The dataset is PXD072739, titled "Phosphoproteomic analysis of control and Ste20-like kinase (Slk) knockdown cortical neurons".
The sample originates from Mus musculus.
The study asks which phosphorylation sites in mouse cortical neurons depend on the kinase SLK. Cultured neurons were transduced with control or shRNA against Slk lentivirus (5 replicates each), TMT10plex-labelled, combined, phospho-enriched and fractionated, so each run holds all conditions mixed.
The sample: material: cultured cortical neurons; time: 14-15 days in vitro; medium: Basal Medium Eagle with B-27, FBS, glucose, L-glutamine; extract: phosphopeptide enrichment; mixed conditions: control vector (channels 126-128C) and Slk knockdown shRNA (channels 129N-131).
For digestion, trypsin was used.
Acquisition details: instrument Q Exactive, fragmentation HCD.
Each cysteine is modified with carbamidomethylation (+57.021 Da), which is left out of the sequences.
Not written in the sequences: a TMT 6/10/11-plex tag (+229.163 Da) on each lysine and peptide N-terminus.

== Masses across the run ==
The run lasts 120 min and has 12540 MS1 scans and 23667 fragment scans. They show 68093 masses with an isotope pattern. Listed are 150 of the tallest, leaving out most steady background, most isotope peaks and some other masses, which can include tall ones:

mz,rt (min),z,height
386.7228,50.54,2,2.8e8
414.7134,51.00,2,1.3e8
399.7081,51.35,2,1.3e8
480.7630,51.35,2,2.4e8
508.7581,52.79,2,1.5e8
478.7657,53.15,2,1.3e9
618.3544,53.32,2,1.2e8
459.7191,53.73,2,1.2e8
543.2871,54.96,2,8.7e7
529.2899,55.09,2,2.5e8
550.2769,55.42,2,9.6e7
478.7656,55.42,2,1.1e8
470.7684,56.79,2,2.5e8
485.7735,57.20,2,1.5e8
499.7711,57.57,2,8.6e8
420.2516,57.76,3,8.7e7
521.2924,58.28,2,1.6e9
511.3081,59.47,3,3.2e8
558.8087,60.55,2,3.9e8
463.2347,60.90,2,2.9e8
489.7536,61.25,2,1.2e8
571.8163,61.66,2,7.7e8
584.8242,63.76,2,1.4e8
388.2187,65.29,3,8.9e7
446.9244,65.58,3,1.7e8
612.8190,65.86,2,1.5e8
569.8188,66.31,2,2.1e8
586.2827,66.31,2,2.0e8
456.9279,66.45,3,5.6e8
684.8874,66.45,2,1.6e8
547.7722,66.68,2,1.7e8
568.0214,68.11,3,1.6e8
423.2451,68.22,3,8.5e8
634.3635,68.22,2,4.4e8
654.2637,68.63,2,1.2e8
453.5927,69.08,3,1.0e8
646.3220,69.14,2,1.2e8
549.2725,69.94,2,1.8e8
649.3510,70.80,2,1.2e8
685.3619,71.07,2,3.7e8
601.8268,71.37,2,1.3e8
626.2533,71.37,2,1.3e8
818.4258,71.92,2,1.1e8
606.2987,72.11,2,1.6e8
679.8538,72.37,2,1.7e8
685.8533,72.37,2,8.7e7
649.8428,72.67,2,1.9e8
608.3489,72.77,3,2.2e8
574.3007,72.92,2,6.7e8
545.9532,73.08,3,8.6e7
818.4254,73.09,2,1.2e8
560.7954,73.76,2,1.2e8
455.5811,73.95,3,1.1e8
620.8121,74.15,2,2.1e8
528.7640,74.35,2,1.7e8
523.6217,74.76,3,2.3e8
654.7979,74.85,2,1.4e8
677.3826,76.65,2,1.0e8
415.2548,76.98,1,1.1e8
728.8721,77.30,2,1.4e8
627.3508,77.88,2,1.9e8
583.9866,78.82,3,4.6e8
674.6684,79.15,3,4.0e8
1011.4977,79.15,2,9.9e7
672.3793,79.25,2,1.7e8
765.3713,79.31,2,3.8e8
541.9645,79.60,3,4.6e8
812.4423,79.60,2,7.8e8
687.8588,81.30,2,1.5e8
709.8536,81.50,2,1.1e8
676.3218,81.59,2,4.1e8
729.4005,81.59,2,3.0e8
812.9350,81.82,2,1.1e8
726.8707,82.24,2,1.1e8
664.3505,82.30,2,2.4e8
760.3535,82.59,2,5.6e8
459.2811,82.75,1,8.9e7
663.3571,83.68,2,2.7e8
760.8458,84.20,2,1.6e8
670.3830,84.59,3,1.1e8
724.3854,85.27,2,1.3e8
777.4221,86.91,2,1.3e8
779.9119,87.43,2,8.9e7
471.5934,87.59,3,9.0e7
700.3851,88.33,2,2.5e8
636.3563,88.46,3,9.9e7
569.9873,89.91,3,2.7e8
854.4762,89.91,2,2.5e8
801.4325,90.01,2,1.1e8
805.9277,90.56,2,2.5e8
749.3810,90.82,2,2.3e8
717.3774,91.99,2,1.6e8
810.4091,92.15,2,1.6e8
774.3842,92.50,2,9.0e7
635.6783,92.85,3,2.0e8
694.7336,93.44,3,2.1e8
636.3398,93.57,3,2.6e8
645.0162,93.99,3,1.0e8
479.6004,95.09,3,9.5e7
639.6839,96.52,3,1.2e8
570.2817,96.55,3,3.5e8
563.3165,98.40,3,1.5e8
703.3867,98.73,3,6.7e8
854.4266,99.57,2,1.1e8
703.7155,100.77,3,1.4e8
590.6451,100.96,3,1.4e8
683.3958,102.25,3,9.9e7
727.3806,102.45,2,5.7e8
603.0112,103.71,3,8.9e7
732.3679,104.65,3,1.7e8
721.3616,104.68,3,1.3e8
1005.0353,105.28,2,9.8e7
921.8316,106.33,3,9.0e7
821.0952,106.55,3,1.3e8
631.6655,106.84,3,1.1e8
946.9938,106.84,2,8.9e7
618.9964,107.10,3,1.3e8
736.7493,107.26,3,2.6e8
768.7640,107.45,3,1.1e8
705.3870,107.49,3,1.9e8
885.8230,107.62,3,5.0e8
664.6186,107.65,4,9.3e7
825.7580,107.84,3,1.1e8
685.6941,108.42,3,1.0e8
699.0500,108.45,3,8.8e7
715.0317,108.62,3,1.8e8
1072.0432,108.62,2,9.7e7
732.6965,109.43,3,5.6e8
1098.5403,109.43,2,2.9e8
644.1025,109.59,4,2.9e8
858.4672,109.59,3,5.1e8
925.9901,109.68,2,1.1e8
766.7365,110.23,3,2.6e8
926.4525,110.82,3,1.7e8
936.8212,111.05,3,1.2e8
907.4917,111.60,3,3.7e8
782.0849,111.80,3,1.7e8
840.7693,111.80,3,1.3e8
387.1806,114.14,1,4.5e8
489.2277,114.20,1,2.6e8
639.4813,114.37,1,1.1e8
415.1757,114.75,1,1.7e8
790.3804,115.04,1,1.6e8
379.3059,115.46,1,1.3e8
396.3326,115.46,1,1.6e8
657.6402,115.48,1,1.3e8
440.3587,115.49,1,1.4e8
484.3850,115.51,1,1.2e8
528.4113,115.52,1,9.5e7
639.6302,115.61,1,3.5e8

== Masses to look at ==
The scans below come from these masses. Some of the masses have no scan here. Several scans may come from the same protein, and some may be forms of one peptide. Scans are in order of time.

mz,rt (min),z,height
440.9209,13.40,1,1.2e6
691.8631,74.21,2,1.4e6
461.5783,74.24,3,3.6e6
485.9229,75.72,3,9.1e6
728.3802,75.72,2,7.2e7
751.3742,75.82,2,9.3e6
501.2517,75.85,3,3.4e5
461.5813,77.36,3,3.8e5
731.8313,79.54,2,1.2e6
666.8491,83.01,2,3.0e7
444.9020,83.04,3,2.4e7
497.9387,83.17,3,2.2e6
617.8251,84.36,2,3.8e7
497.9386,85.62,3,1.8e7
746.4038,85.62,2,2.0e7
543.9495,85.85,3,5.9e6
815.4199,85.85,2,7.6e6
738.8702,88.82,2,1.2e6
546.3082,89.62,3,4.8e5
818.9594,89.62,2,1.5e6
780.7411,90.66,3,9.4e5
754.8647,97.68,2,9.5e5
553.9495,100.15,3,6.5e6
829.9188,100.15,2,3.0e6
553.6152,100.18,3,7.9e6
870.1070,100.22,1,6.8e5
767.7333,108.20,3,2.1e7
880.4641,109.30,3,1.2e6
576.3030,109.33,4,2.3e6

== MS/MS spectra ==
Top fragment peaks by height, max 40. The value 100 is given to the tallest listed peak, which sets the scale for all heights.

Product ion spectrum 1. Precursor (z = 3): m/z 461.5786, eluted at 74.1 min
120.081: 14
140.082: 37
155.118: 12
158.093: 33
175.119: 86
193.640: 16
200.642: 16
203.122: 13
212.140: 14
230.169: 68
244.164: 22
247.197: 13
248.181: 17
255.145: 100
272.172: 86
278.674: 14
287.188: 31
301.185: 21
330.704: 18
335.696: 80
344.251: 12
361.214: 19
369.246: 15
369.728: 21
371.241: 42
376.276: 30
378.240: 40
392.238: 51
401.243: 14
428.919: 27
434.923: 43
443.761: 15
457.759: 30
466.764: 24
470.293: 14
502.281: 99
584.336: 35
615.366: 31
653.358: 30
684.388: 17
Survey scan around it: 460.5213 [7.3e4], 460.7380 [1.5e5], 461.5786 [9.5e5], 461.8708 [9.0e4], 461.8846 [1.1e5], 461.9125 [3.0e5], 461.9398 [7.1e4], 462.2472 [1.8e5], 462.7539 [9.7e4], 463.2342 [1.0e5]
Matched peaks: 175.119 = y1 +R, 272.172 = y2 +P, 371.241 = y3 +V, 502.281 = y4 +M, 615.366 = y5 +L, 193.640 = b1(2+) +R, 244.164 = b2(2+) +T, 301.185 = b3(2+) +N, 158.093 = y1-NH3, 255.145 = y2-NH3, 684.388 = y6-H3PO4, 470.293 = b2-NH3, 584.336 = b3-NH3, 335.696 = b4-H3PO4(2+), 392.238 = b5-H3PO4(2+), 457.759 = b6-H3PO4(2+), 428.919 = precursor-H3PO4(3+), 230.169 = cleaved tag
Peptide candidates: {"RTNS[+79.9663]LMVPR": 0.99}

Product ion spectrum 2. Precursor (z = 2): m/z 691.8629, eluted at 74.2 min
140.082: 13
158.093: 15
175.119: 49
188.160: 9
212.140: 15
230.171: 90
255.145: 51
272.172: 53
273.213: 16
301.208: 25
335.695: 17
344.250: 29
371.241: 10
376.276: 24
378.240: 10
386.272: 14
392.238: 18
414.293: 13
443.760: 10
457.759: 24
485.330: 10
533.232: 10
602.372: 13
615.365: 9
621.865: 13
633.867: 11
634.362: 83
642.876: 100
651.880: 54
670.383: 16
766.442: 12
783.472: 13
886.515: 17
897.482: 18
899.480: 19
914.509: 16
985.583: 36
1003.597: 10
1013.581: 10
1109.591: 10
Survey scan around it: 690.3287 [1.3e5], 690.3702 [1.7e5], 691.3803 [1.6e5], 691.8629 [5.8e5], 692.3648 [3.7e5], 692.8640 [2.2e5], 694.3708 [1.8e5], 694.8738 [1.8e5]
The same neutral mass as scan 1, at another charge and at about the same time. The peaks in common include scan 1's y1, y2, y3 and y5.
Matched peaks: 175.119 = y1 +R, 272.172 = y2 +P, 371.241 = y3 +V, 615.365 = y5 +LM, 386.272 = b1 +R, 158.093 = y1-NH3, 255.145 = y2-NH3, 899.480 = y8-H3PO4, 670.383 = b4-H3PO4, 335.695 = b4-H3PO4(2+), 783.472 = b5-H3PO4, 392.238 = b5-H3PO4(2+), 914.509 = b6-H3PO4, 457.759 = b6-H3PO4(2+), 1013.581 = b7-H3PO4, 642.876 = precursor-H3PO4(2+), 230.171 = cleaved tag
Peptide candidates: {"RTNS[+79.9663]LMVPR": 0.85, "RT[+79.9663]NSLMVPR": 0.10}
The doubt is over which residue is modified.

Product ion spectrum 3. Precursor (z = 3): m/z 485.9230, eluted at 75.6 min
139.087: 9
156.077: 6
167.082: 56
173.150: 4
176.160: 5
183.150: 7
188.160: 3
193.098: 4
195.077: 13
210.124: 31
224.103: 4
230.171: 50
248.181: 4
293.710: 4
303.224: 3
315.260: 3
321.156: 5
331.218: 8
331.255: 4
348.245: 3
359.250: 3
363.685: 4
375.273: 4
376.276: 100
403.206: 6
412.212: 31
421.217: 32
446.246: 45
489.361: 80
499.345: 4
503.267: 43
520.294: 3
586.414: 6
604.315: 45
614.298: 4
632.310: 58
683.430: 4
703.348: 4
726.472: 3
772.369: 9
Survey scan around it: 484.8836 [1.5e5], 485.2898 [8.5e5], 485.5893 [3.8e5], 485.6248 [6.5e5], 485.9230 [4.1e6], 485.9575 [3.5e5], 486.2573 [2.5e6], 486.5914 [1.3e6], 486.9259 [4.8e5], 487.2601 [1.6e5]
Matched peaks: 376.276 = y1 +K, 489.361 = y2 +L, 586.414 = y3 +P, 293.710 = y3(2+), 331.218 = b1 +T, 446.246 = b2 +D, 503.267 = b3 +G, 632.310 = b4 +E, 703.348 = b5 +A, 359.250 = y1-NH3, 726.472 = y5-H3PO4, 614.298 = b4-H2O, 772.369 = b6-H3PO4, 303.224 = a1, 604.315 = a4, 230.171 = cleaved tag
Peptide candidates: {"TDGEAS[+79.9663]PLK": 0.99}

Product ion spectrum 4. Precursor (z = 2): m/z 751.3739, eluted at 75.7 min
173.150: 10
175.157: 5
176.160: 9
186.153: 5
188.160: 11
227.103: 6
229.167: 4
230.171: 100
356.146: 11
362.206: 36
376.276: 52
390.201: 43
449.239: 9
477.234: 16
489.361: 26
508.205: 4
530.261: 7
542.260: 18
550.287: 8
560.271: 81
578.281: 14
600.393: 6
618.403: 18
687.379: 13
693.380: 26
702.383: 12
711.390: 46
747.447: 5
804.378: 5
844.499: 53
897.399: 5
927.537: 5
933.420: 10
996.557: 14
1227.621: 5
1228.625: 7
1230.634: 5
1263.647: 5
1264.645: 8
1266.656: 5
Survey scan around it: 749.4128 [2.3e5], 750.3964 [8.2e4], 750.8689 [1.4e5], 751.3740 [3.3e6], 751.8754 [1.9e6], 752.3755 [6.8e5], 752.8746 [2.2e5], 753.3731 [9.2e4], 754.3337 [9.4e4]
Matched peaks: 376.276 = y1 +K, 489.361 = y2 +I, 618.403 = y3 +E, 747.447 = y4 +E, 844.499 = y5 +P, 390.201 = b1 +C, 477.234 = b2 +S, 600.393 = y3-H2O, 927.537 = y6-H3PO4, 560.271 = b3-H3PO4, 362.206 = a1, 449.239 = a2, 702.383 = precursor-H3PO4(2+), 227.103 = internal PE, 356.146 = internal PEE, 230.171 = cleaved tag
Peptide candidates: {"CST[+79.9663]PEEIK": 0.99}

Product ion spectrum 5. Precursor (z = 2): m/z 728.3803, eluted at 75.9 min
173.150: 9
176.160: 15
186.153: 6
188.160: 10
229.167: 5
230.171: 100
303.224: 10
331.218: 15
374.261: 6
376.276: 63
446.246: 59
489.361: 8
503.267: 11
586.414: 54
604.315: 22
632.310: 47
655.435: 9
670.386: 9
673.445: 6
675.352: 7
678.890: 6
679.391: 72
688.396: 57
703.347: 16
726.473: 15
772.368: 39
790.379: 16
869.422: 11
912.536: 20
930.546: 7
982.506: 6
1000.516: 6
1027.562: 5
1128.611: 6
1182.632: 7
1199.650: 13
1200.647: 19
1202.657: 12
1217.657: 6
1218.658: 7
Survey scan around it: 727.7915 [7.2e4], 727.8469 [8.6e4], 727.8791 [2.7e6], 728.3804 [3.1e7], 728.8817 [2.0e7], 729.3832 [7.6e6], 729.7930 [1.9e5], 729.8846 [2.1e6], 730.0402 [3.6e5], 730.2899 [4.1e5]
The same neutral mass as scan 3, at another charge and at about the same time. The peaks in common include that scan's b1, b2, b3, b4, b5, y1, y2 and y3.
Matched peaks: 376.276 = y1 +K, 489.361 = y2 +L, 586.414 = y3 +P, 331.218 = b1 +T, 446.246 = b2 +D, 503.267 = b3 +G, 632.310 = b4 +E, 703.347 = b5 +A, 655.435 = y4-H3PO4, 726.473 = y5-H3PO4, 912.536 = y7-H3PO4, 1027.562 = y8-H3PO4, 772.368 = b6-H3PO4, 869.422 = b7-H3PO4, 982.506 = b8-H3PO4, 303.224 = a1, 604.315 = a4, 675.352 = a5, 679.391 = precursor-H3PO4(2+), 230.171 = cleaved tag
Peptide candidates: {"TDGEAS[+79.9663]PLK": 0.99}

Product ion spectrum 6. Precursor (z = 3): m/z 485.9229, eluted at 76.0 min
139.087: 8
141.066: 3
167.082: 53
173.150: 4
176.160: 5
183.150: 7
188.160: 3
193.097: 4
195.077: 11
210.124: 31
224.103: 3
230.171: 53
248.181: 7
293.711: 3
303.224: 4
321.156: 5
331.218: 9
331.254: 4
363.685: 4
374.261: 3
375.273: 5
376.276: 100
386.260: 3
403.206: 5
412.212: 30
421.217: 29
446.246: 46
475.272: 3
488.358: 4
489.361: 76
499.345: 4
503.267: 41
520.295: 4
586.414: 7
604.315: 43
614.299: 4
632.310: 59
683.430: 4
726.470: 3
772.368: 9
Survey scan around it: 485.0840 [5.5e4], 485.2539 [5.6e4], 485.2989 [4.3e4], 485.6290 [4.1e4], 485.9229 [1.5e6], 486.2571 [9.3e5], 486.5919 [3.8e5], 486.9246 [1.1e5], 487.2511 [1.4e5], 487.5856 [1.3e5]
Same precursor as scan 3 and at about the same time. Recurring here: that scan's b1, b2, b3, b4, y1, y2, y3 and y3(2+).
Matched peaks: 376.276 = y1 +K, 489.361 = y2 +L, 586.414 = y3 +P, 293.711 = y3(2+), 331.218 = b1 +T, 446.246 = b2 +D, 503.267 = b3 +G, 632.310 = b4 +E, 726.470 = y5-H3PO4, 614.299 = b4-H2O, 772.368 = b6-H3PO4, 303.224 = a1, 475.272 = a3, 604.315 = a4, 230.171 = cleaved tag
Peptide candidates: {"TDGEAS[+79.9663]PLK": 0.99}

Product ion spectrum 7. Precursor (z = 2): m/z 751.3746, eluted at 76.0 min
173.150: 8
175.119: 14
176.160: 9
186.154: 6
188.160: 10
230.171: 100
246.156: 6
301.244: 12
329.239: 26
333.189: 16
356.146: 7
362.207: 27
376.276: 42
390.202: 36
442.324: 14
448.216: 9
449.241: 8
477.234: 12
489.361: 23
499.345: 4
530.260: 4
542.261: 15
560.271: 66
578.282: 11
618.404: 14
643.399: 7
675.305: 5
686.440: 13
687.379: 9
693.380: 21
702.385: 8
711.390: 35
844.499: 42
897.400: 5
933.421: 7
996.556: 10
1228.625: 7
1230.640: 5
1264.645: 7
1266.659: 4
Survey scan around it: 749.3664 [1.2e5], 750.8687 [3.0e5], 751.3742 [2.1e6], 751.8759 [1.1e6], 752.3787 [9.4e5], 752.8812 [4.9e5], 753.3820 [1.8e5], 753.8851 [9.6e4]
The same precursor as scan 4 and at about the same time. Shared peaks include that scan's b1, b2, y1, y2, y3 and y5.
Matched peaks: 376.276 = y1 +K, 489.361 = y2 +I, 618.404 = y3 +E, 844.499 = y5 +PE, 390.202 = b1 +C, 477.234 = b2 +S, 560.271 = b3-H3PO4, 362.207 = a1, 449.241 = a2, 702.385 = precursor-H3PO4(2+), 356.146 = internal PEE, 230.171 = cleaved tag
Peptide candidates: {"CST[+79.9663]PEEIK": 0.99}

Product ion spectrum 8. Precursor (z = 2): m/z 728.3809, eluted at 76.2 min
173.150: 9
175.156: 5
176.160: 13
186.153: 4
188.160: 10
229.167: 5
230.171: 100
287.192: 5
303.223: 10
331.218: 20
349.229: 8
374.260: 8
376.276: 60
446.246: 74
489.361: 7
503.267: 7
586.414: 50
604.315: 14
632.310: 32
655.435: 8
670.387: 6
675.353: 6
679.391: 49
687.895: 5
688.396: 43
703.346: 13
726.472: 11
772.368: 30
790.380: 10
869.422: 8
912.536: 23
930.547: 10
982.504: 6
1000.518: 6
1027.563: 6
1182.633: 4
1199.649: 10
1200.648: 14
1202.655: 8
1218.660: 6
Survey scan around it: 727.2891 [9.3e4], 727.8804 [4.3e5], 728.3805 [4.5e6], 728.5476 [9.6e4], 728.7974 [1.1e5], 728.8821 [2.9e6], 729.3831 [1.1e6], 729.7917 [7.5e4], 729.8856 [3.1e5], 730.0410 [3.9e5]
Same neutral mass as scan 3, in a different charge state. The peaks in common include scan 3's b1, b2, b3, b4, b5, y1, y2 and y3.
Matched peaks: 376.276 = y1 +K, 489.361 = y2 +L, 586.414 = y3 +P, 331.218 = b1 +T, 446.246 = b2 +D, 503.267 = b3 +G, 632.310 = b4 +E, 703.346 = b5 +A, 655.435 = y4-H3PO4, 726.472 = y5-H3PO4, 912.536 = y7-H3PO4, 1027.563 = y8-H3PO4, 772.368 = b6-H3PO4, 869.422 = b7-H3PO4, 982.504 = b8-H3PO4, 303.223 = a1, 604.315 = a4, 675.353 = a5, 679.391 = precursor-H3PO4(2+), 230.171 = cleaved tag
Peptide candidates: {"TDGEAS[+79.9663]PLK": 0.99}

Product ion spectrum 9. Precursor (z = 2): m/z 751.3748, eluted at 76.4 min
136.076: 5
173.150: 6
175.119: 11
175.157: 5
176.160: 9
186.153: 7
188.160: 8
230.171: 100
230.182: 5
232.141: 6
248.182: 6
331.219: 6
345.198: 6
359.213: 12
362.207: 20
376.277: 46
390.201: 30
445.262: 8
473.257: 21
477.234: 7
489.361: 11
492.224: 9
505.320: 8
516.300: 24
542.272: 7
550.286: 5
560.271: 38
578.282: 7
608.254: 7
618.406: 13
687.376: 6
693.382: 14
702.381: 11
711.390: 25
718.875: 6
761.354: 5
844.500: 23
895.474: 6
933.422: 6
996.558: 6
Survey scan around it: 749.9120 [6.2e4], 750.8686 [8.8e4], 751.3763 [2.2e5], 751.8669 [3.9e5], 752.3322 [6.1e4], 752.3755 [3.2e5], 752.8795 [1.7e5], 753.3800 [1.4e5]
Same precursor as scan 7 and at about the same time. Shared peaks include scan 7's b1, b2, y1, y2, y3 and y5.
Matched peaks: 376.277 = y1 +K, 489.361 = y2 +I, 618.406 = y3 +E, 844.500 = y5 +PE, 390.201 = b1 +C, 477.234 = b2 +S, 560.271 = b3-H3PO4, 362.207 = a1, 702.381 = precursor-H3PO4(2+), 230.171 = cleaved tag
Peptide candidates: {"CST[+79.9663]PEEIK": 0.99}

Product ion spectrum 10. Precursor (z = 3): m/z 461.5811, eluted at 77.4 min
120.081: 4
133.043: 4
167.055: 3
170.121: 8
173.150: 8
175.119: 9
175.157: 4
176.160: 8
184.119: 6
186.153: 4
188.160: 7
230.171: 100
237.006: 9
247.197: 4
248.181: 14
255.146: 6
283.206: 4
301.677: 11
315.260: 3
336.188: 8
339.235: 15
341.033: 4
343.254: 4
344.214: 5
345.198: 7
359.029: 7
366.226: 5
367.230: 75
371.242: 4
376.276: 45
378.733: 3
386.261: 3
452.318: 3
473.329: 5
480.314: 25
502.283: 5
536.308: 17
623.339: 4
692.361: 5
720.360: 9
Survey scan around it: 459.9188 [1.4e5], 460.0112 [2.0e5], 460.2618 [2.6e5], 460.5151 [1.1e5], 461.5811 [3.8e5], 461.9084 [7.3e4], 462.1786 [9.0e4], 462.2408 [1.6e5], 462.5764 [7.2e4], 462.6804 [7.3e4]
Matched peaks: 376.276 = y1 +K, 536.308 = y2 +C, 623.339 = y3 +S, 367.230 = b1 +H, 184.119 = b1(2+), 480.314 = b2 +L, 692.361 = y4-H3PO4, 339.235 = a1, 452.318 = a2, 133.043 = imm. C(cam), 230.171 = cleaved tag
Peptide candidates: {"HLIS[+79.9663]SCK": 0.95, "HLISS[+79.9663]CK": 0.05}
The doubt is over which residue is modified.

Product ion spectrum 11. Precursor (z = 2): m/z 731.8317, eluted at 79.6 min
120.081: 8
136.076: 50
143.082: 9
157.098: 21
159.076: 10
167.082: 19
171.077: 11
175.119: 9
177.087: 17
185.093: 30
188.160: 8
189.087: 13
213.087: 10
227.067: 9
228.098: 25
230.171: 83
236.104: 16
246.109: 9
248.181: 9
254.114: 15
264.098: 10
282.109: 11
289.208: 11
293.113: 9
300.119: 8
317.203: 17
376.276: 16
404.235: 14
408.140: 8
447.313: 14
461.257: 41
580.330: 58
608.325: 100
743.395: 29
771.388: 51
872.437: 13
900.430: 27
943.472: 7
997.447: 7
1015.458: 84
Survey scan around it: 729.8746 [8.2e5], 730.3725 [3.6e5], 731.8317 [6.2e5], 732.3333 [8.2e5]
Matched peaks: 177.087 = y2 +TG, 317.203 = b1 +S, 404.235 = b2 +S, 461.257 = b3 +G, 608.325 = b4 +F, 771.388 = b5 +Y, 900.430 = b6 +E, 1015.458 = b7 +D, 159.076 = y2-H2O, 246.109 = y3-H2O, 997.447 = b7-H2O, 289.208 = a1, 580.330 = a4, 743.395 = a5, 872.437 = a6, 157.098 = internal PS-CO, 167.082 = internal PS-H2O, 171.077 = internal ST-H2O, 185.093 = internal PS, 189.087 = internal ST, 213.087 = internal DP, 282.109 = internal DPS-H2O, 293.113 = internal YE, 300.119 = internal DPS, 408.140 = internal YED, 120.081 = imm. F, 136.076 = imm. Y, 230.171 = cleaved tag
Peptide candidates: {"SSGFYEDPSSTG": 0.99}

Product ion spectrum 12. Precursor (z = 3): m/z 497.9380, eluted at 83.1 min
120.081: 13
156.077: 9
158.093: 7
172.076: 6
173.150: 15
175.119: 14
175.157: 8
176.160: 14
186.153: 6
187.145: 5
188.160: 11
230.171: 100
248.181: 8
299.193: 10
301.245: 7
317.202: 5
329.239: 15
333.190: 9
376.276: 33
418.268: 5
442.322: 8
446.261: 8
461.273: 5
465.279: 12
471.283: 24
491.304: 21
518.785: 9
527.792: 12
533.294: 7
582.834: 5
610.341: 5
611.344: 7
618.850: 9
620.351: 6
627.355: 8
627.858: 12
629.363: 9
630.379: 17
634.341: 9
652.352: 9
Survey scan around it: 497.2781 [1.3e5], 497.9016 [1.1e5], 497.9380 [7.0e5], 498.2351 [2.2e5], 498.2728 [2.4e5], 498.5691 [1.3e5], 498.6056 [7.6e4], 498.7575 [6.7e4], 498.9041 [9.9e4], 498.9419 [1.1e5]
Matched peaks: 376.276 = y1 +K, 491.304 = y2 +D, 317.202 = b1 +S, 630.379 = y3-NH3, 446.261 = b2-H2O, 533.294 = b3-H3PO4, 634.341 = b4-H3PO4, 465.279 = precursor-H3PO4(3+), 120.081 = imm. F, 230.171 = cleaved tag
Peptide candidates: {"SFS[+79.9663]TIRDK": 0.60, "S[+79.9663]FSTIRDK": 0.30, "SFST[+79.9663]IRDK": 0.10}
The doubt is over which residue is modified.

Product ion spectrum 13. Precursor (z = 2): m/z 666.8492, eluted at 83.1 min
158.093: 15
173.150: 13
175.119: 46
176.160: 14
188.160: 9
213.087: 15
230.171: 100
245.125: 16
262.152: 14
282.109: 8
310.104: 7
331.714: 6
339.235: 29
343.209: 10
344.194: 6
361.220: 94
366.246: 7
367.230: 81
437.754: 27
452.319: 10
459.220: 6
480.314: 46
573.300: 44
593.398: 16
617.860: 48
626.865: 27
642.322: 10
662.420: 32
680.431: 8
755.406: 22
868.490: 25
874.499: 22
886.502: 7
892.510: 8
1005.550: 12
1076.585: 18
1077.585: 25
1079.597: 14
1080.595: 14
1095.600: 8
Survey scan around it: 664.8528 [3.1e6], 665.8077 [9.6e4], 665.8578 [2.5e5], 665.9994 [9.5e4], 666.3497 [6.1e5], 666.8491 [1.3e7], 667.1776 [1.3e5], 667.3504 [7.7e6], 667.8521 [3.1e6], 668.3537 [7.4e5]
Matched peaks: 175.119 = y1 +R, 262.152 = y2 +S, 361.220 = y3 +V, 573.300 = y5 +PD, 367.230 = b1 +H, 480.314 = b2 +L, 593.398 = b3 +L, 158.093 = y1-NH3, 245.125 = y2-NH3, 343.209 = y3-H2O, 344.194 = y3-NH3, 459.220 = y4-NH3, 642.322 = y6-H3PO4, 755.406 = y7-H3PO4, 868.490 = y8-H3PO4, 662.420 = b4-H3PO4, 331.714 = b4-H3PO4(2+), 874.499 = b6-H3PO4, 437.754 = b6-H3PO4(2+), 339.235 = a1, 452.319 = a2, 617.860 = precursor-H3PO4(2+), 213.087 = internal PD, 230.171 = cleaved tag
Peptide candidates: {"HLLS[+79.9663]PDVSR": 0.99}

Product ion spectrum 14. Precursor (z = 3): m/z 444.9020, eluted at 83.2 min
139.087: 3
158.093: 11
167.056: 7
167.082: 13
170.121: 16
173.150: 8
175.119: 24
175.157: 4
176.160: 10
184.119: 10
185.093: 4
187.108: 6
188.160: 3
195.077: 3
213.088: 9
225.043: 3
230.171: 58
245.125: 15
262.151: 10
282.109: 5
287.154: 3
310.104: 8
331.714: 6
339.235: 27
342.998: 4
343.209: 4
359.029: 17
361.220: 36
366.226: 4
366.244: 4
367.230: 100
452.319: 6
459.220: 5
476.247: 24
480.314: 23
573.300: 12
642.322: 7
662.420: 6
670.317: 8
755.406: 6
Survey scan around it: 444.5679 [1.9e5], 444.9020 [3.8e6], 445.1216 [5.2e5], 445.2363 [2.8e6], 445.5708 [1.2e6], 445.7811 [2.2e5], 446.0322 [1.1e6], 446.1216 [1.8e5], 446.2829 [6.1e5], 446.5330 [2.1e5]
Same neutral mass as scan 13, at another charge and at about the same time. Recurring here: scan 13's b1, b2, y1, y2, y3 and y5.
Matched peaks: 175.119 = y1 +R, 262.151 = y2 +S, 361.220 = y3 +V, 476.247 = y4 +D, 573.300 = y5 +P, 287.154 = y5(2+), 367.230 = b1 +H, 184.119 = b1(2+), 480.314 = b2 +L, 158.093 = y1-NH3, 245.125 = y2-NH3, 343.209 = y3-H2O, 459.220 = y4-NH3, 642.322 = y6-H3PO4, 755.406 = y7-H3PO4, 662.420 = b4-H3PO4, 331.714 = b4-H3PO4(2+), 339.235 = a1, 452.319 = a2, 185.093 = internal PD-CO, 187.108 = internal VS, 213.088 = internal PD, 230.171 = cleaved tag
Peptide candidates: {"HLLS[+79.9663]PDVSR": 0.99}

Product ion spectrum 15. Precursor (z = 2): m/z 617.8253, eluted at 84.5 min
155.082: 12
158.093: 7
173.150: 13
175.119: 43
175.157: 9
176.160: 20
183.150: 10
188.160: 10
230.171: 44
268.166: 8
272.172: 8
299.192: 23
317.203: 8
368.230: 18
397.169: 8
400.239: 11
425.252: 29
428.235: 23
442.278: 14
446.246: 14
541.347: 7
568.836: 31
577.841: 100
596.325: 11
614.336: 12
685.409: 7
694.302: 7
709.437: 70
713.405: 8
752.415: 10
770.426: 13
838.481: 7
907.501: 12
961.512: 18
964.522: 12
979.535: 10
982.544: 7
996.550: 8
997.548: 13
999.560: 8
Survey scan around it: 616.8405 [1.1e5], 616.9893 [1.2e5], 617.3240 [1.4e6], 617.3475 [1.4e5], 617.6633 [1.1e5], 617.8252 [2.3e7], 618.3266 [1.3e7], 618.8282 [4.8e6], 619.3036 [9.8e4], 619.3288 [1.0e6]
Matched peaks: 175.119 = y1 +R, 442.278 = y4 +GPL, 541.347 = y5 +V, 709.437 = y7 +PA, 838.481 = y8 +E, 397.169 = b1 +S[+79.9663], 694.302 = b4 +EPA, 158.093 = y1-NH3, 368.230 = y3-NH3, 425.252 = y4-NH3, 428.235 = b2-H3PO4, 596.325 = b4-H3PO4, 752.415 = b6-H3PO4, 568.836 = precursor-H3PO4(2+), 155.082 = internal GP, 268.166 = internal PAV, 230.171 = cleaved tag
Peptide candidates: {"S[+79.9663]EPAVGPLR": 0.99}

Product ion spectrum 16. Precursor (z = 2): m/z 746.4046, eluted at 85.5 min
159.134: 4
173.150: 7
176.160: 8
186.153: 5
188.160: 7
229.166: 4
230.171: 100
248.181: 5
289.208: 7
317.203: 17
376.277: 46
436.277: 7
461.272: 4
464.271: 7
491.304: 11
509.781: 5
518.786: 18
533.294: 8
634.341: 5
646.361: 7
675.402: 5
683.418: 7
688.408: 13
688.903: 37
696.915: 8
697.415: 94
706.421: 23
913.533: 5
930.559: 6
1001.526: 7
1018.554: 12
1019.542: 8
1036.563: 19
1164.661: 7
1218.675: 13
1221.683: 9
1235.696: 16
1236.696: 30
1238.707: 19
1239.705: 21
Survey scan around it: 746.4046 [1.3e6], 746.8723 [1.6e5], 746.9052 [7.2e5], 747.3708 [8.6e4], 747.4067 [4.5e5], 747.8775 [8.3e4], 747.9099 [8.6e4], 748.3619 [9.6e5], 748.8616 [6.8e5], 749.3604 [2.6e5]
Matched peaks: 376.277 = y1 +K, 491.304 = y2 +D, 317.203 = b1 +S, 464.271 = b2 +F, 930.559 = y6-H3PO4, 533.294 = b3-H3PO4, 634.341 = b4-H3PO4, 1018.554 = b7-H3PO4, 509.781 = b7-H3PO4(2+), 289.208 = a1, 436.277 = a2, 697.415 = precursor-H3PO4(2+), 230.171 = cleaved tag
Peptide candidates: {"SFS[+79.9663]TIRDK": 0.65, "SFST[+79.9663]IRDK": 0.30}
The doubt is over which residue is modified.

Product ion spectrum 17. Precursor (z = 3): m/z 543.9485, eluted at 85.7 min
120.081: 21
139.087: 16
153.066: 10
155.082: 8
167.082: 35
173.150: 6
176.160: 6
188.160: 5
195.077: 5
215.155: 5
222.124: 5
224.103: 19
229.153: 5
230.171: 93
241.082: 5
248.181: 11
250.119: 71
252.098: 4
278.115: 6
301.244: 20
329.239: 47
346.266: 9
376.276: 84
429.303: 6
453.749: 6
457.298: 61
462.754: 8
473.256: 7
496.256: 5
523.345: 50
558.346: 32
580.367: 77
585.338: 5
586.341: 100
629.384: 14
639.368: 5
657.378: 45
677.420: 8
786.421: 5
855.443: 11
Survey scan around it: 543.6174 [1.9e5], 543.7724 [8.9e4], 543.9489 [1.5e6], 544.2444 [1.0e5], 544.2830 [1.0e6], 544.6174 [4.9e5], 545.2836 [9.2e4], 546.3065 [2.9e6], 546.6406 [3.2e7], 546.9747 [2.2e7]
Matched peaks: 376.276 = y1 +K, 523.345 = y2 +F, 580.367 = y3 +G, 677.420 = y4 +P, 329.239 = b1 +V, 457.298 = b2 +Q, 586.341 = b3 +E, 657.378 = b4 +A, 786.421 = b5 +E, 639.368 = b4-H2O, 855.443 = b6-H3PO4, 301.244 = a1, 429.303 = a2, 558.346 = a3, 629.384 = a4, 155.082 = internal PG, 120.081 = imm. F, 230.171 = cleaved tag
Peptide candidates: {"VQEAES[+79.9663]PGFK": 0.99}

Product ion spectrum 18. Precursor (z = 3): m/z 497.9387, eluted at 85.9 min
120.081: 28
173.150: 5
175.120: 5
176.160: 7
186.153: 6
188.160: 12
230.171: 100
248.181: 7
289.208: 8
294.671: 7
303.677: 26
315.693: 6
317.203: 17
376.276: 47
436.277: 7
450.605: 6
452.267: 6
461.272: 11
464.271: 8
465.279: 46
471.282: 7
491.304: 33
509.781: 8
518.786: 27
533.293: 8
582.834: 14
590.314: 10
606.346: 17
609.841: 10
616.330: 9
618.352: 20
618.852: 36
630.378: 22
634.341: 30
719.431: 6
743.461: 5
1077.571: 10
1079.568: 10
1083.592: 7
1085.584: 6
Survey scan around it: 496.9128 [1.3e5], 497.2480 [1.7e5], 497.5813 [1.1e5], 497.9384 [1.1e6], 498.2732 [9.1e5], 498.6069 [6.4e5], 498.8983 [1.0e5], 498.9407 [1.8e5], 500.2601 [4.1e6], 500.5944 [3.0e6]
Matched peaks: 376.276 = y1 +K, 491.304 = y2 +D, 317.203 = b1 +S, 464.271 = b2 +F, 630.378 = y3-NH3, 315.693 = y3-NH3(2+), 743.461 = y4-NH3, 533.293 = b3-H3PO4, 634.341 = b4-H3PO4, 452.267 = b6-H3PO4(2+), 509.781 = b7-H3PO4(2+), 289.208 = a1, 436.277 = a2, 465.279 = precursor-H3PO4(3+), 120.081 = imm. F, 230.171 = cleaved tag
Peptide candidates: {"SFS[+79.9663]TIRDK": 0.85, "SFST[+79.9663]IRDK": 0.10}
The doubt is over which residue is modified.

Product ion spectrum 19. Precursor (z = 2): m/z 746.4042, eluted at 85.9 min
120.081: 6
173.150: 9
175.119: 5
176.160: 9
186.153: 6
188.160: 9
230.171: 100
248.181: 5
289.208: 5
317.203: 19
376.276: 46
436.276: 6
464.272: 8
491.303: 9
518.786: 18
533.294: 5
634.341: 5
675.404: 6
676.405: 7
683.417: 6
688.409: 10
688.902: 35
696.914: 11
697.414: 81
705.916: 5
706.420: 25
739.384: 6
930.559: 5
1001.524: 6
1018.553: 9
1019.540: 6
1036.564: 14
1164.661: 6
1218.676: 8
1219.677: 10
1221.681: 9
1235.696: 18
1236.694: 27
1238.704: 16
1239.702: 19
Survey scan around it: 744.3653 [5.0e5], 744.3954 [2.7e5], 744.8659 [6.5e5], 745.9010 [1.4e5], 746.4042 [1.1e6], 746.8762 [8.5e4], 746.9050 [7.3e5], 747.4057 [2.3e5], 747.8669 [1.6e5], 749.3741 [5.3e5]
Same neutral mass as scan 18, in a different charge state and at about the same time. Shared peaks include scan 18's b1, b2, y1 and y2.
Matched peaks: 376.276 = y1 +K, 491.303 = y2 +D, 317.203 = b1 +S, 464.272 = b2 +F, 930.559 = y6-H3PO4, 533.294 = b3-H3PO4, 634.341 = b4-H3PO4, 1018.553 = b7-H3PO4, 289.208 = a1, 436.276 = a2, 697.414 = precursor-H3PO4(2+), 120.081 = imm. F, 230.171 = cleaved tag
Peptide candidates: {"SFS[+79.9663]TIRDK": 0.65, "SFST[+79.9663]IRDK": 0.30}
The doubt is over which residue is modified.

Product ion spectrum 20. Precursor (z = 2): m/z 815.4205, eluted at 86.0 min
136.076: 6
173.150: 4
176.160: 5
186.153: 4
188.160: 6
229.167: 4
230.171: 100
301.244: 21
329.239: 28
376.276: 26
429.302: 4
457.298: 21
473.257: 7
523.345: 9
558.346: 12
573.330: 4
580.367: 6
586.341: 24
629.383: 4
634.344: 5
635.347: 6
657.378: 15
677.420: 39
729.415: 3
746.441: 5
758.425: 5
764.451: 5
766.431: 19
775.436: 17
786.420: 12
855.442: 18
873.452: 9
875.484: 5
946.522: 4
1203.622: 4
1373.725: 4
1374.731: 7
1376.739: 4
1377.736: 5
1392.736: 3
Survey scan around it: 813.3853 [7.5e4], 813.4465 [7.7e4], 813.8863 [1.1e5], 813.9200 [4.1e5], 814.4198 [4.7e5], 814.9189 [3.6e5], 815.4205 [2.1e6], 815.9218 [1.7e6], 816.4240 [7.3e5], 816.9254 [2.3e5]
The same neutral mass as scan 17, at another charge and at about the same time. Shared peaks include scan 17's b2, b3, b4, b5, y1, y2, y3 and y4.
Matched peaks: 376.276 = y1 +K, 523.345 = y2 +F, 580.367 = y3 +G, 677.420 = y4 +P, 329.239 = b1 +V, 457.298 = b2 +Q, 586.341 = b3 +E, 657.378 = b4 +A, 786.420 = b5 +E, 746.441 = y5-H3PO4, 875.484 = y6-H3PO4, 946.522 = y7-H3PO4, 1203.622 = y9-H3PO4, 855.442 = b6-H3PO4, 301.244 = a1, 429.302 = a2, 558.346 = a3, 629.383 = a4, 758.425 = a5, 766.431 = precursor-H3PO4(2+), 230.171 = cleaved tag
Peptide candidates: {"VQEAES[+79.9663]PGFK": 0.99}

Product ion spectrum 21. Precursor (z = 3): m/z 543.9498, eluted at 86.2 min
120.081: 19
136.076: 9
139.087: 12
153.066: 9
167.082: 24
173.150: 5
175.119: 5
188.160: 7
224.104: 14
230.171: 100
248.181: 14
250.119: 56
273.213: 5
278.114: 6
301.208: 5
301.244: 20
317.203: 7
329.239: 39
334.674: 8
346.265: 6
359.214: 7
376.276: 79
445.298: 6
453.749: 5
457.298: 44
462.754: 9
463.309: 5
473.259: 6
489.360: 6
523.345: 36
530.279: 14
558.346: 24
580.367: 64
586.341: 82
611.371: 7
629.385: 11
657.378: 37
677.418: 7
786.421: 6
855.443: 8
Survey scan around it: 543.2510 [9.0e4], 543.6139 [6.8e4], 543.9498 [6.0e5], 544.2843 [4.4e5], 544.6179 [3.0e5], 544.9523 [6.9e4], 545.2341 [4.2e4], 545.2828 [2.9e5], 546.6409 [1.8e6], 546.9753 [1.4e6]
The same neutral mass as scan 20, in a different charge state and at about the same time. The peaks in common include that scan's b2, b3, b4, b5, y1, y2, y3 and y4.
Matched peaks: 376.276 = y1 +K, 523.345 = y2 +F, 580.367 = y3 +G, 677.418 = y4 +P, 329.239 = b1 +V, 457.298 = b2 +Q, 586.341 = b3 +E, 657.378 = b4 +A, 786.421 = b5 +E, 855.443 = b6-H3PO4, 301.244 = a1, 558.346 = a3, 629.385 = a4, 120.081 = imm. F, 230.171 = cleaved tag
Peptide candidates: {"VQEAES[+79.9663]PGFK": 0.99}

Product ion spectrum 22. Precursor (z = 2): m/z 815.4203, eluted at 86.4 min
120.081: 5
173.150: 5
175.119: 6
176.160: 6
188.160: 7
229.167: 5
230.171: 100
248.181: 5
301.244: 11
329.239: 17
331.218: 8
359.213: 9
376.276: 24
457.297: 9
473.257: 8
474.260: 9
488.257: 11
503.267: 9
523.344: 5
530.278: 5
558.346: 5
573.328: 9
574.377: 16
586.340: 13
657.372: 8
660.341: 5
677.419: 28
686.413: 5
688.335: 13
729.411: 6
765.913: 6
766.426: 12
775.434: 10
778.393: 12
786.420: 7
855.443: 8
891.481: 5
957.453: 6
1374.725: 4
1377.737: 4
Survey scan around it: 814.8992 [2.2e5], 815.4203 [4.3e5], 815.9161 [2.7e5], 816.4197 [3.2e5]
The same precursor as scan 20 and at about the same time. The peaks in common include scan 20's b1, b2, b3, b4, b5, y1, y2 and y4.
Matched peaks: 376.276 = y1 +K, 523.344 = y2 +F, 677.419 = y4 +PG, 329.239 = b1 +V, 457.297 = b2 +Q, 586.340 = b3 +E, 657.372 = b4 +A, 786.420 = b5 +E, 855.443 = b6-H3PO4, 301.244 = a1, 558.346 = a3, 766.426 = precursor-H3PO4(2+), 120.081 = imm. F, 230.171 = cleaved tag
Peptide candidates: {"VQEAES[+79.9663]PGFK": 0.99}

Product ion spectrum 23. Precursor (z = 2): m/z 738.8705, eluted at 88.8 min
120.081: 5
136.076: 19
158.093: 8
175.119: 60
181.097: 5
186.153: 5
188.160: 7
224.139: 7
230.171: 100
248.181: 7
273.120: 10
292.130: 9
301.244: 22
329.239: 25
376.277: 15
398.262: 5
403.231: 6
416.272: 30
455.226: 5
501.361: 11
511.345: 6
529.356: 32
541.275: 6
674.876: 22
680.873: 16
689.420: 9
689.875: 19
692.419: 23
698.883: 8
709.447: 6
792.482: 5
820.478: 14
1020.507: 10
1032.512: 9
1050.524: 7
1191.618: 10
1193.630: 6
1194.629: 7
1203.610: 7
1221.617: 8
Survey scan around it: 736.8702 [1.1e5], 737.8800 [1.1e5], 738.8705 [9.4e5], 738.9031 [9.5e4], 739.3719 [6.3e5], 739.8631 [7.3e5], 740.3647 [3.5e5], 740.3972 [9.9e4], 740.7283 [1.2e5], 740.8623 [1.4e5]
Matched peaks: 175.119 = y1 +R, 403.231 = y3 +ID, 329.239 = b1 +V, 416.272 = b2 +S, 529.356 = b3 +I, 692.419 = b4 +Y, 820.478 = b5 +Q, 158.093 = y1-NH3, 273.120 = y2-NH3, 1050.524 = y9-H3PO4, 398.262 = b2-H2O, 511.345 = b3-H2O, 301.244 = a1, 501.361 = a3, 792.482 = a5, 689.875 = precursor-H3PO4(2+), 292.130 = internal YQ, 136.076 = imm. Y, 230.171 = cleaved tag
Peptide candidates: {"VSIYQSS[+79.9663]IDR": 0.65, "VSIYQS[+79.9663]SIDR": 0.35}
The doubt is over which residue is modified.

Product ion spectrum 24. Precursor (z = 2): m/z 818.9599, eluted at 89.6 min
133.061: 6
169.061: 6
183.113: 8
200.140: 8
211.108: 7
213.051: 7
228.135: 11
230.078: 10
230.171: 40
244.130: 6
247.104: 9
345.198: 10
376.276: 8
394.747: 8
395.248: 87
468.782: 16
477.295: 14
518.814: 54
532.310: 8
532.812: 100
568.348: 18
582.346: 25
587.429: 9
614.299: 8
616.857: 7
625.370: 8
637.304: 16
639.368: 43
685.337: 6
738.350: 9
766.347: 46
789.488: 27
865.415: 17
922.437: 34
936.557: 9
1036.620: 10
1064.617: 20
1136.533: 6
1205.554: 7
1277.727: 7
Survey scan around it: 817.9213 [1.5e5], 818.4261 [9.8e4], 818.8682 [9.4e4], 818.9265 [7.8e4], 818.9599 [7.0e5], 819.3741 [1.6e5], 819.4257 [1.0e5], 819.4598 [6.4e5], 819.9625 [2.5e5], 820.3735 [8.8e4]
Matched peaks: 133.061 = y1 +N, 247.104 = y2 +N, 587.429 = b1 +K, 789.488 = b3 +SD, 936.557 = b4 +F, 1064.617 = b5 +Q, 532.812 = b5(2+), 582.346 = b6(2+) +V, 1277.727 = b7 +N, 639.368 = b7(2+), 230.078 = y2-NH3, 1036.620 = a5, 230.171 = cleaved tag
Peptide candidates: {"KSDFQVNLNN": 0.99}

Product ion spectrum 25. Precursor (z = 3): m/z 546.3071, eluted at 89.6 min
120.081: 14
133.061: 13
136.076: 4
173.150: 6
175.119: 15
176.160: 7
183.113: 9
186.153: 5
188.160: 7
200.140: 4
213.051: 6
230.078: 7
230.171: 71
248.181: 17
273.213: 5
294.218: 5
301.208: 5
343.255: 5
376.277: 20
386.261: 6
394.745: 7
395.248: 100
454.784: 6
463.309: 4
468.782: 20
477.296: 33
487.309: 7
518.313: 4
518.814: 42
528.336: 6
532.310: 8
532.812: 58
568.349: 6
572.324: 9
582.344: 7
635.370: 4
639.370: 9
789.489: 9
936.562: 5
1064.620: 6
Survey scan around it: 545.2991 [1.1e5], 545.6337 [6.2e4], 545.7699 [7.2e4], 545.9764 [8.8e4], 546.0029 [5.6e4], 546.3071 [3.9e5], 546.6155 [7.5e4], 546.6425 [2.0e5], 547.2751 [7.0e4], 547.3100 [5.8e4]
Same neutral mass as scan 24, in a different charge state and at about the same time. Shared peaks include scan 24's b3, b4, b5, b5(2+), b6(2+), b7(2+) and y1.
Matched peaks: 133.061 = y1 +N, 294.218 = b1(2+) +K, 789.489 = b3 +SD, 395.248 = b3(2+), 936.562 = b4 +F, 468.782 = b4(2+), 1064.620 = b5 +Q, 532.812 = b5(2+), 582.344 = b6(2+) +V, 639.370 = b7(2+) +N, 230.078 = y2-NH3, 120.081 = imm. F, 230.171 = cleaved tag
Peptide candidates: {"KSDFQVNLNN": 0.99}

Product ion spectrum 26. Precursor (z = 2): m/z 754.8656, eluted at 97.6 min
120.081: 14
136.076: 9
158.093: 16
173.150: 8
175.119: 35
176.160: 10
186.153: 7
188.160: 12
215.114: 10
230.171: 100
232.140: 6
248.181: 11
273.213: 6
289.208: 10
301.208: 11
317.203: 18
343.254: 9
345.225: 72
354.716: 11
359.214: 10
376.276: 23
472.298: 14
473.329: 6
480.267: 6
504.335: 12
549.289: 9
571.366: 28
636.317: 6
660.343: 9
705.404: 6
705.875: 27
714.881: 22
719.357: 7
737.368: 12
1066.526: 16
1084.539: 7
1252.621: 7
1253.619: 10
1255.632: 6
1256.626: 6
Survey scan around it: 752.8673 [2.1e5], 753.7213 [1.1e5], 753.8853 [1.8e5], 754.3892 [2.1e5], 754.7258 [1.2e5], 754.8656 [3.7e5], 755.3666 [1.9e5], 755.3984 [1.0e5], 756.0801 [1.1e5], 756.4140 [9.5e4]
Matched peaks: 175.119 = y1 +R, 232.140 = y2 +G, 345.225 = y3 +L, 317.203 = b1 +S, 480.267 = b2 +Y, 158.093 = y1-NH3, 215.114 = y2-NH3, 549.289 = b3-H3PO4, 636.317 = b4-H3PO4, 737.368 = b5-H3PO4, 1066.526 = b8-H3PO4, 289.208 = a1, 705.875 = precursor-H3PO4(2+), 136.076 = imm. Y, 230.171 = cleaved tag
Peptide candidates: {"SYS[+79.9663]STLTDLGR": 0.70, "SYSS[+79.9663]TLTDLGR": 0.20, "SYSST[+79.9663]LTDLGR": 0.05}
The doubt is over which residue is modified.

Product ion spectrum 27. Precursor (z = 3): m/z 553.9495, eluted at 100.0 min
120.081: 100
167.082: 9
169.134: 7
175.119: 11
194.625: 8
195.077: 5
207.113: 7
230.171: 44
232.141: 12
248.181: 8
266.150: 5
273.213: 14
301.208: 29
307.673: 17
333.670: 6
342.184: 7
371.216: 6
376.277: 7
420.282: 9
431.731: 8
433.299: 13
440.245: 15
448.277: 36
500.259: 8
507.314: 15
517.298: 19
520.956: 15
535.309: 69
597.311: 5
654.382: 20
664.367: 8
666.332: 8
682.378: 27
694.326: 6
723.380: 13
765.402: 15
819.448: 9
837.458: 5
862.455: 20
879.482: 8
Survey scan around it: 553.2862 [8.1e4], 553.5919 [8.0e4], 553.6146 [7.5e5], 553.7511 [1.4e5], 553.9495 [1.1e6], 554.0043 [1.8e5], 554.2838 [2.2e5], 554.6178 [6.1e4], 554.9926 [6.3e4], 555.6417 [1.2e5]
Matched peaks: 175.119 = y1 +R, 232.141 = y2 +G, 194.625 = y3(2+) +R, 307.673 = y5(2+) +PE, 301.208 = b1 +A, 448.277 = b2 +F, 535.309 = b3 +S, 682.378 = b4 +F, 371.216 = y3-NH3, 500.259 = y4-NH3, 597.311 = y5-NH3, 342.184 = y6-H3PO4(2+), 879.482 = y8-H3PO4, 440.245 = y8-H3PO4(2+), 517.298 = b3-H2O, 664.367 = b4-H2O, 273.213 = a1, 420.282 = a2, 507.314 = a3, 654.382 = a4, 520.956 = precursor-H3PO4(3+), 120.081 = imm. F, 230.171 = cleaved tag
Peptide candidates: {"AFSFPVS[+79.9663]PERGR as its M+1 isotope": 0.99}

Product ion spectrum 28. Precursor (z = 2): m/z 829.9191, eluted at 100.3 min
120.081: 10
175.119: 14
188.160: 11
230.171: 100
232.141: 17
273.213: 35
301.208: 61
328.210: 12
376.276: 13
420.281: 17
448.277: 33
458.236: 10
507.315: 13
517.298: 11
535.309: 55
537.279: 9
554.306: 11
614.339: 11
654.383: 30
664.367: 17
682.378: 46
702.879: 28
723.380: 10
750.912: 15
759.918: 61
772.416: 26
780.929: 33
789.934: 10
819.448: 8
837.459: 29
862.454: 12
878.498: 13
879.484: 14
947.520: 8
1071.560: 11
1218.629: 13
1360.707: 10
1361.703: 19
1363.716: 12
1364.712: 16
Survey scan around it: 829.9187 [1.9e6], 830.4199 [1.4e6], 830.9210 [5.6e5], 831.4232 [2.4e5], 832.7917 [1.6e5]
Matched peaks: 175.119 = y1 +R, 232.141 = y2 +G, 614.339 = y5 +PER, 301.208 = b1 +A, 448.277 = b2 +F, 535.309 = b3 +S, 682.378 = b4 +F, 878.498 = b6 +PV, 879.484 = y8-H3PO4, 517.298 = b3-H2O, 664.367 = b4-H2O, 947.520 = b7-H3PO4, 273.213 = a1, 420.281 = a2, 507.315 = a3, 654.383 = a4, 780.929 = precursor-H3PO4(2+), 120.081 = imm. F, 230.171 = cleaved tag
Peptide candidates: {"AFSFPVS[+79.9663]PERGR": 0.99}

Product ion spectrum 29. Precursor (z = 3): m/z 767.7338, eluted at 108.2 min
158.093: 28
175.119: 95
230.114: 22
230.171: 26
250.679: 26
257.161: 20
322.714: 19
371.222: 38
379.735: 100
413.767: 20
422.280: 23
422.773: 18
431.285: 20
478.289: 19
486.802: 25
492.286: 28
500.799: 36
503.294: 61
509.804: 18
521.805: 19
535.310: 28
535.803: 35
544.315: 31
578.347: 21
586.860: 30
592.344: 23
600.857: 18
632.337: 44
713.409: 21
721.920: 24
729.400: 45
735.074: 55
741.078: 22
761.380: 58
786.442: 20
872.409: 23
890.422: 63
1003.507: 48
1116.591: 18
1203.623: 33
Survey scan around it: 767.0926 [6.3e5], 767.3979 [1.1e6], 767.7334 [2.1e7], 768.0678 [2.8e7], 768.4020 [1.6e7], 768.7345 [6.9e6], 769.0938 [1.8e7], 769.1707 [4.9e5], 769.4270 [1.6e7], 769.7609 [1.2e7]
Matched peaks: 175.119 = y1 +R, 503.294 = y4 +TQV, 632.337 = y5 +E, 761.380 = y6 +E, 890.422 = y7 +E, 1003.507 = y8 +L, 1116.591 = y9 +L, 1203.623 = y10 +S, 158.093 = y1-NH3, 257.161 = y2-NH3, 872.409 = y7-H2O, 379.735 = b4-H3PO4(2+), 500.799 = b6-H3PO4(2+), 544.315 = b7-H3PO4(2+), 600.857 = b8-H3PO4(2+), 721.920 = b10-H3PO4(2+), 786.442 = b11-H3PO4(2+), 735.074 = precursor-H3PO4(3+), 230.114 = internal TQ, 230.171 = cleaved tag
Peptide candidates: {"RRFS[+79.9663]IESLLEEETQVR": 0.98}

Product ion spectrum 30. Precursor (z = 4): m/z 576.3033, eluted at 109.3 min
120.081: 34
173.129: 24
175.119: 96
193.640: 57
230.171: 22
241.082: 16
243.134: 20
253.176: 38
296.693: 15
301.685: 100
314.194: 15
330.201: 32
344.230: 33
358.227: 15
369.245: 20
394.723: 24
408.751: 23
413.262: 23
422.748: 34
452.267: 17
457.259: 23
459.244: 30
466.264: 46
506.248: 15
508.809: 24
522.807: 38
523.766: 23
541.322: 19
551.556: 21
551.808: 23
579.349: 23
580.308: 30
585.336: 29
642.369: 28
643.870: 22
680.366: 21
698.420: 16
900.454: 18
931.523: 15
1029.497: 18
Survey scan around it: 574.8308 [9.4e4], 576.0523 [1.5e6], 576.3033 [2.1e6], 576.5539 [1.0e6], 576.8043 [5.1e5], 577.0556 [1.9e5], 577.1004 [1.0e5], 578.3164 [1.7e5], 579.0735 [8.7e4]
Matched peaks: none
Peptide candidates: not identified

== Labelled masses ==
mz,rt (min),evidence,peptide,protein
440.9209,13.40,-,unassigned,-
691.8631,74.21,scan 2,RTNS[+79.9663]LMVPR (site uncertain),Cacna1e
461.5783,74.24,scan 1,RTNS[+79.9663]LMVPR,Cacna1e
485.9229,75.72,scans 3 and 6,TDGEAS[+79.9663]PLK,Cacna1e
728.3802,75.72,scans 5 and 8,TDGEAS[+79.9663]PLK,Cacna1e
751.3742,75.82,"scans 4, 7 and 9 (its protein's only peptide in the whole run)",CST[+79.9663]PEEIK,Dstn (rests on one peptide)
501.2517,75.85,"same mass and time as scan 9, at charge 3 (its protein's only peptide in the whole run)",CST[+79.9663]PEEIK,Dstn (rests on one peptide)
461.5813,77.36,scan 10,HLIS[+79.9663]SCK (site uncertain),Sorbs2
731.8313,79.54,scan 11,SSGFYEDPSSTG,Dact3
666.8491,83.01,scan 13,HLLS[+79.9663]PDVSR,Cacna1e
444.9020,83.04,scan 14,HLLS[+79.9663]PDVSR,Cacna1e
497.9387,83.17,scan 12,SFS[+79.9663]TIRDK (site uncertain),Cacna1e
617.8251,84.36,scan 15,S[+79.9663]EPAVGPLR,Sorbs2
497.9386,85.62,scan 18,SFS[+79.9663]TIRDK (site uncertain),Cacna1e
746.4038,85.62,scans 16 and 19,SFS[+79.9663]TIRDK (site uncertain),Cacna1e
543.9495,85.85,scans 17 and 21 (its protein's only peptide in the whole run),VQEAES[+79.9663]PGFK,Slc20a2 (rests on one peptide)
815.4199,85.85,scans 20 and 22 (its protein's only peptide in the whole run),VQEAES[+79.9663]PGFK,Slc20a2 (rests on one peptide)
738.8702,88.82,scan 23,VSIYQSS[+79.9663]IDR (site uncertain),Sorbs2
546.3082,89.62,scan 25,KSDFQVNLNN,Ctnnd1
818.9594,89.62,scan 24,KSDFQVNLNN,Ctnnd1
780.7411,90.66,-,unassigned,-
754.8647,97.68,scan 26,SYS[+79.9663]STLTDLGR (site uncertain),Sorbs2
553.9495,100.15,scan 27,AFSFPVS[+79.9663]PERGR as its M+1 isotope,Dact3
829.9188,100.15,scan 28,AFSFPVS[+79.9663]PERGR,Dact3
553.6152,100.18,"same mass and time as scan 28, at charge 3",AFSFPVS[+79.9663]PERGR,Dact3
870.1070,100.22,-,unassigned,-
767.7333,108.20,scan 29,RRFS[+79.9663]IESLLEEETQVR,Sorbs2
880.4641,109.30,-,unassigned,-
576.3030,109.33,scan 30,unassigned,-

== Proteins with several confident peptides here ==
- Scans 1, 2, 3, 5, 6, 8, 12, 13, 14, 16, 18 and 19: 4 peptides of Voltage-dependent R-type calcium channel subunit alpha-1E (Cacna1e, Q61290). These scans cover residues 985-993, 1094-1102, 1980-1987 and 2051-2059 of its 2272 residues.
- Scans 10, 15, 23, 26 and 29: 5 peptides of Sorbin and SH3 domain-containing protein 2 (Sorbs2, Q3UTJ2). These scans cover residues 309-318, 339-347, 627-642, 731-737 and 921-931 of its 1180 residues.
- Scans 11, 27 and 28: 2 peptides of Dapper homolog 3 (Dact3, Q0PHV7). These scans cover residues 4-15 and 114-125 of its 610 residues.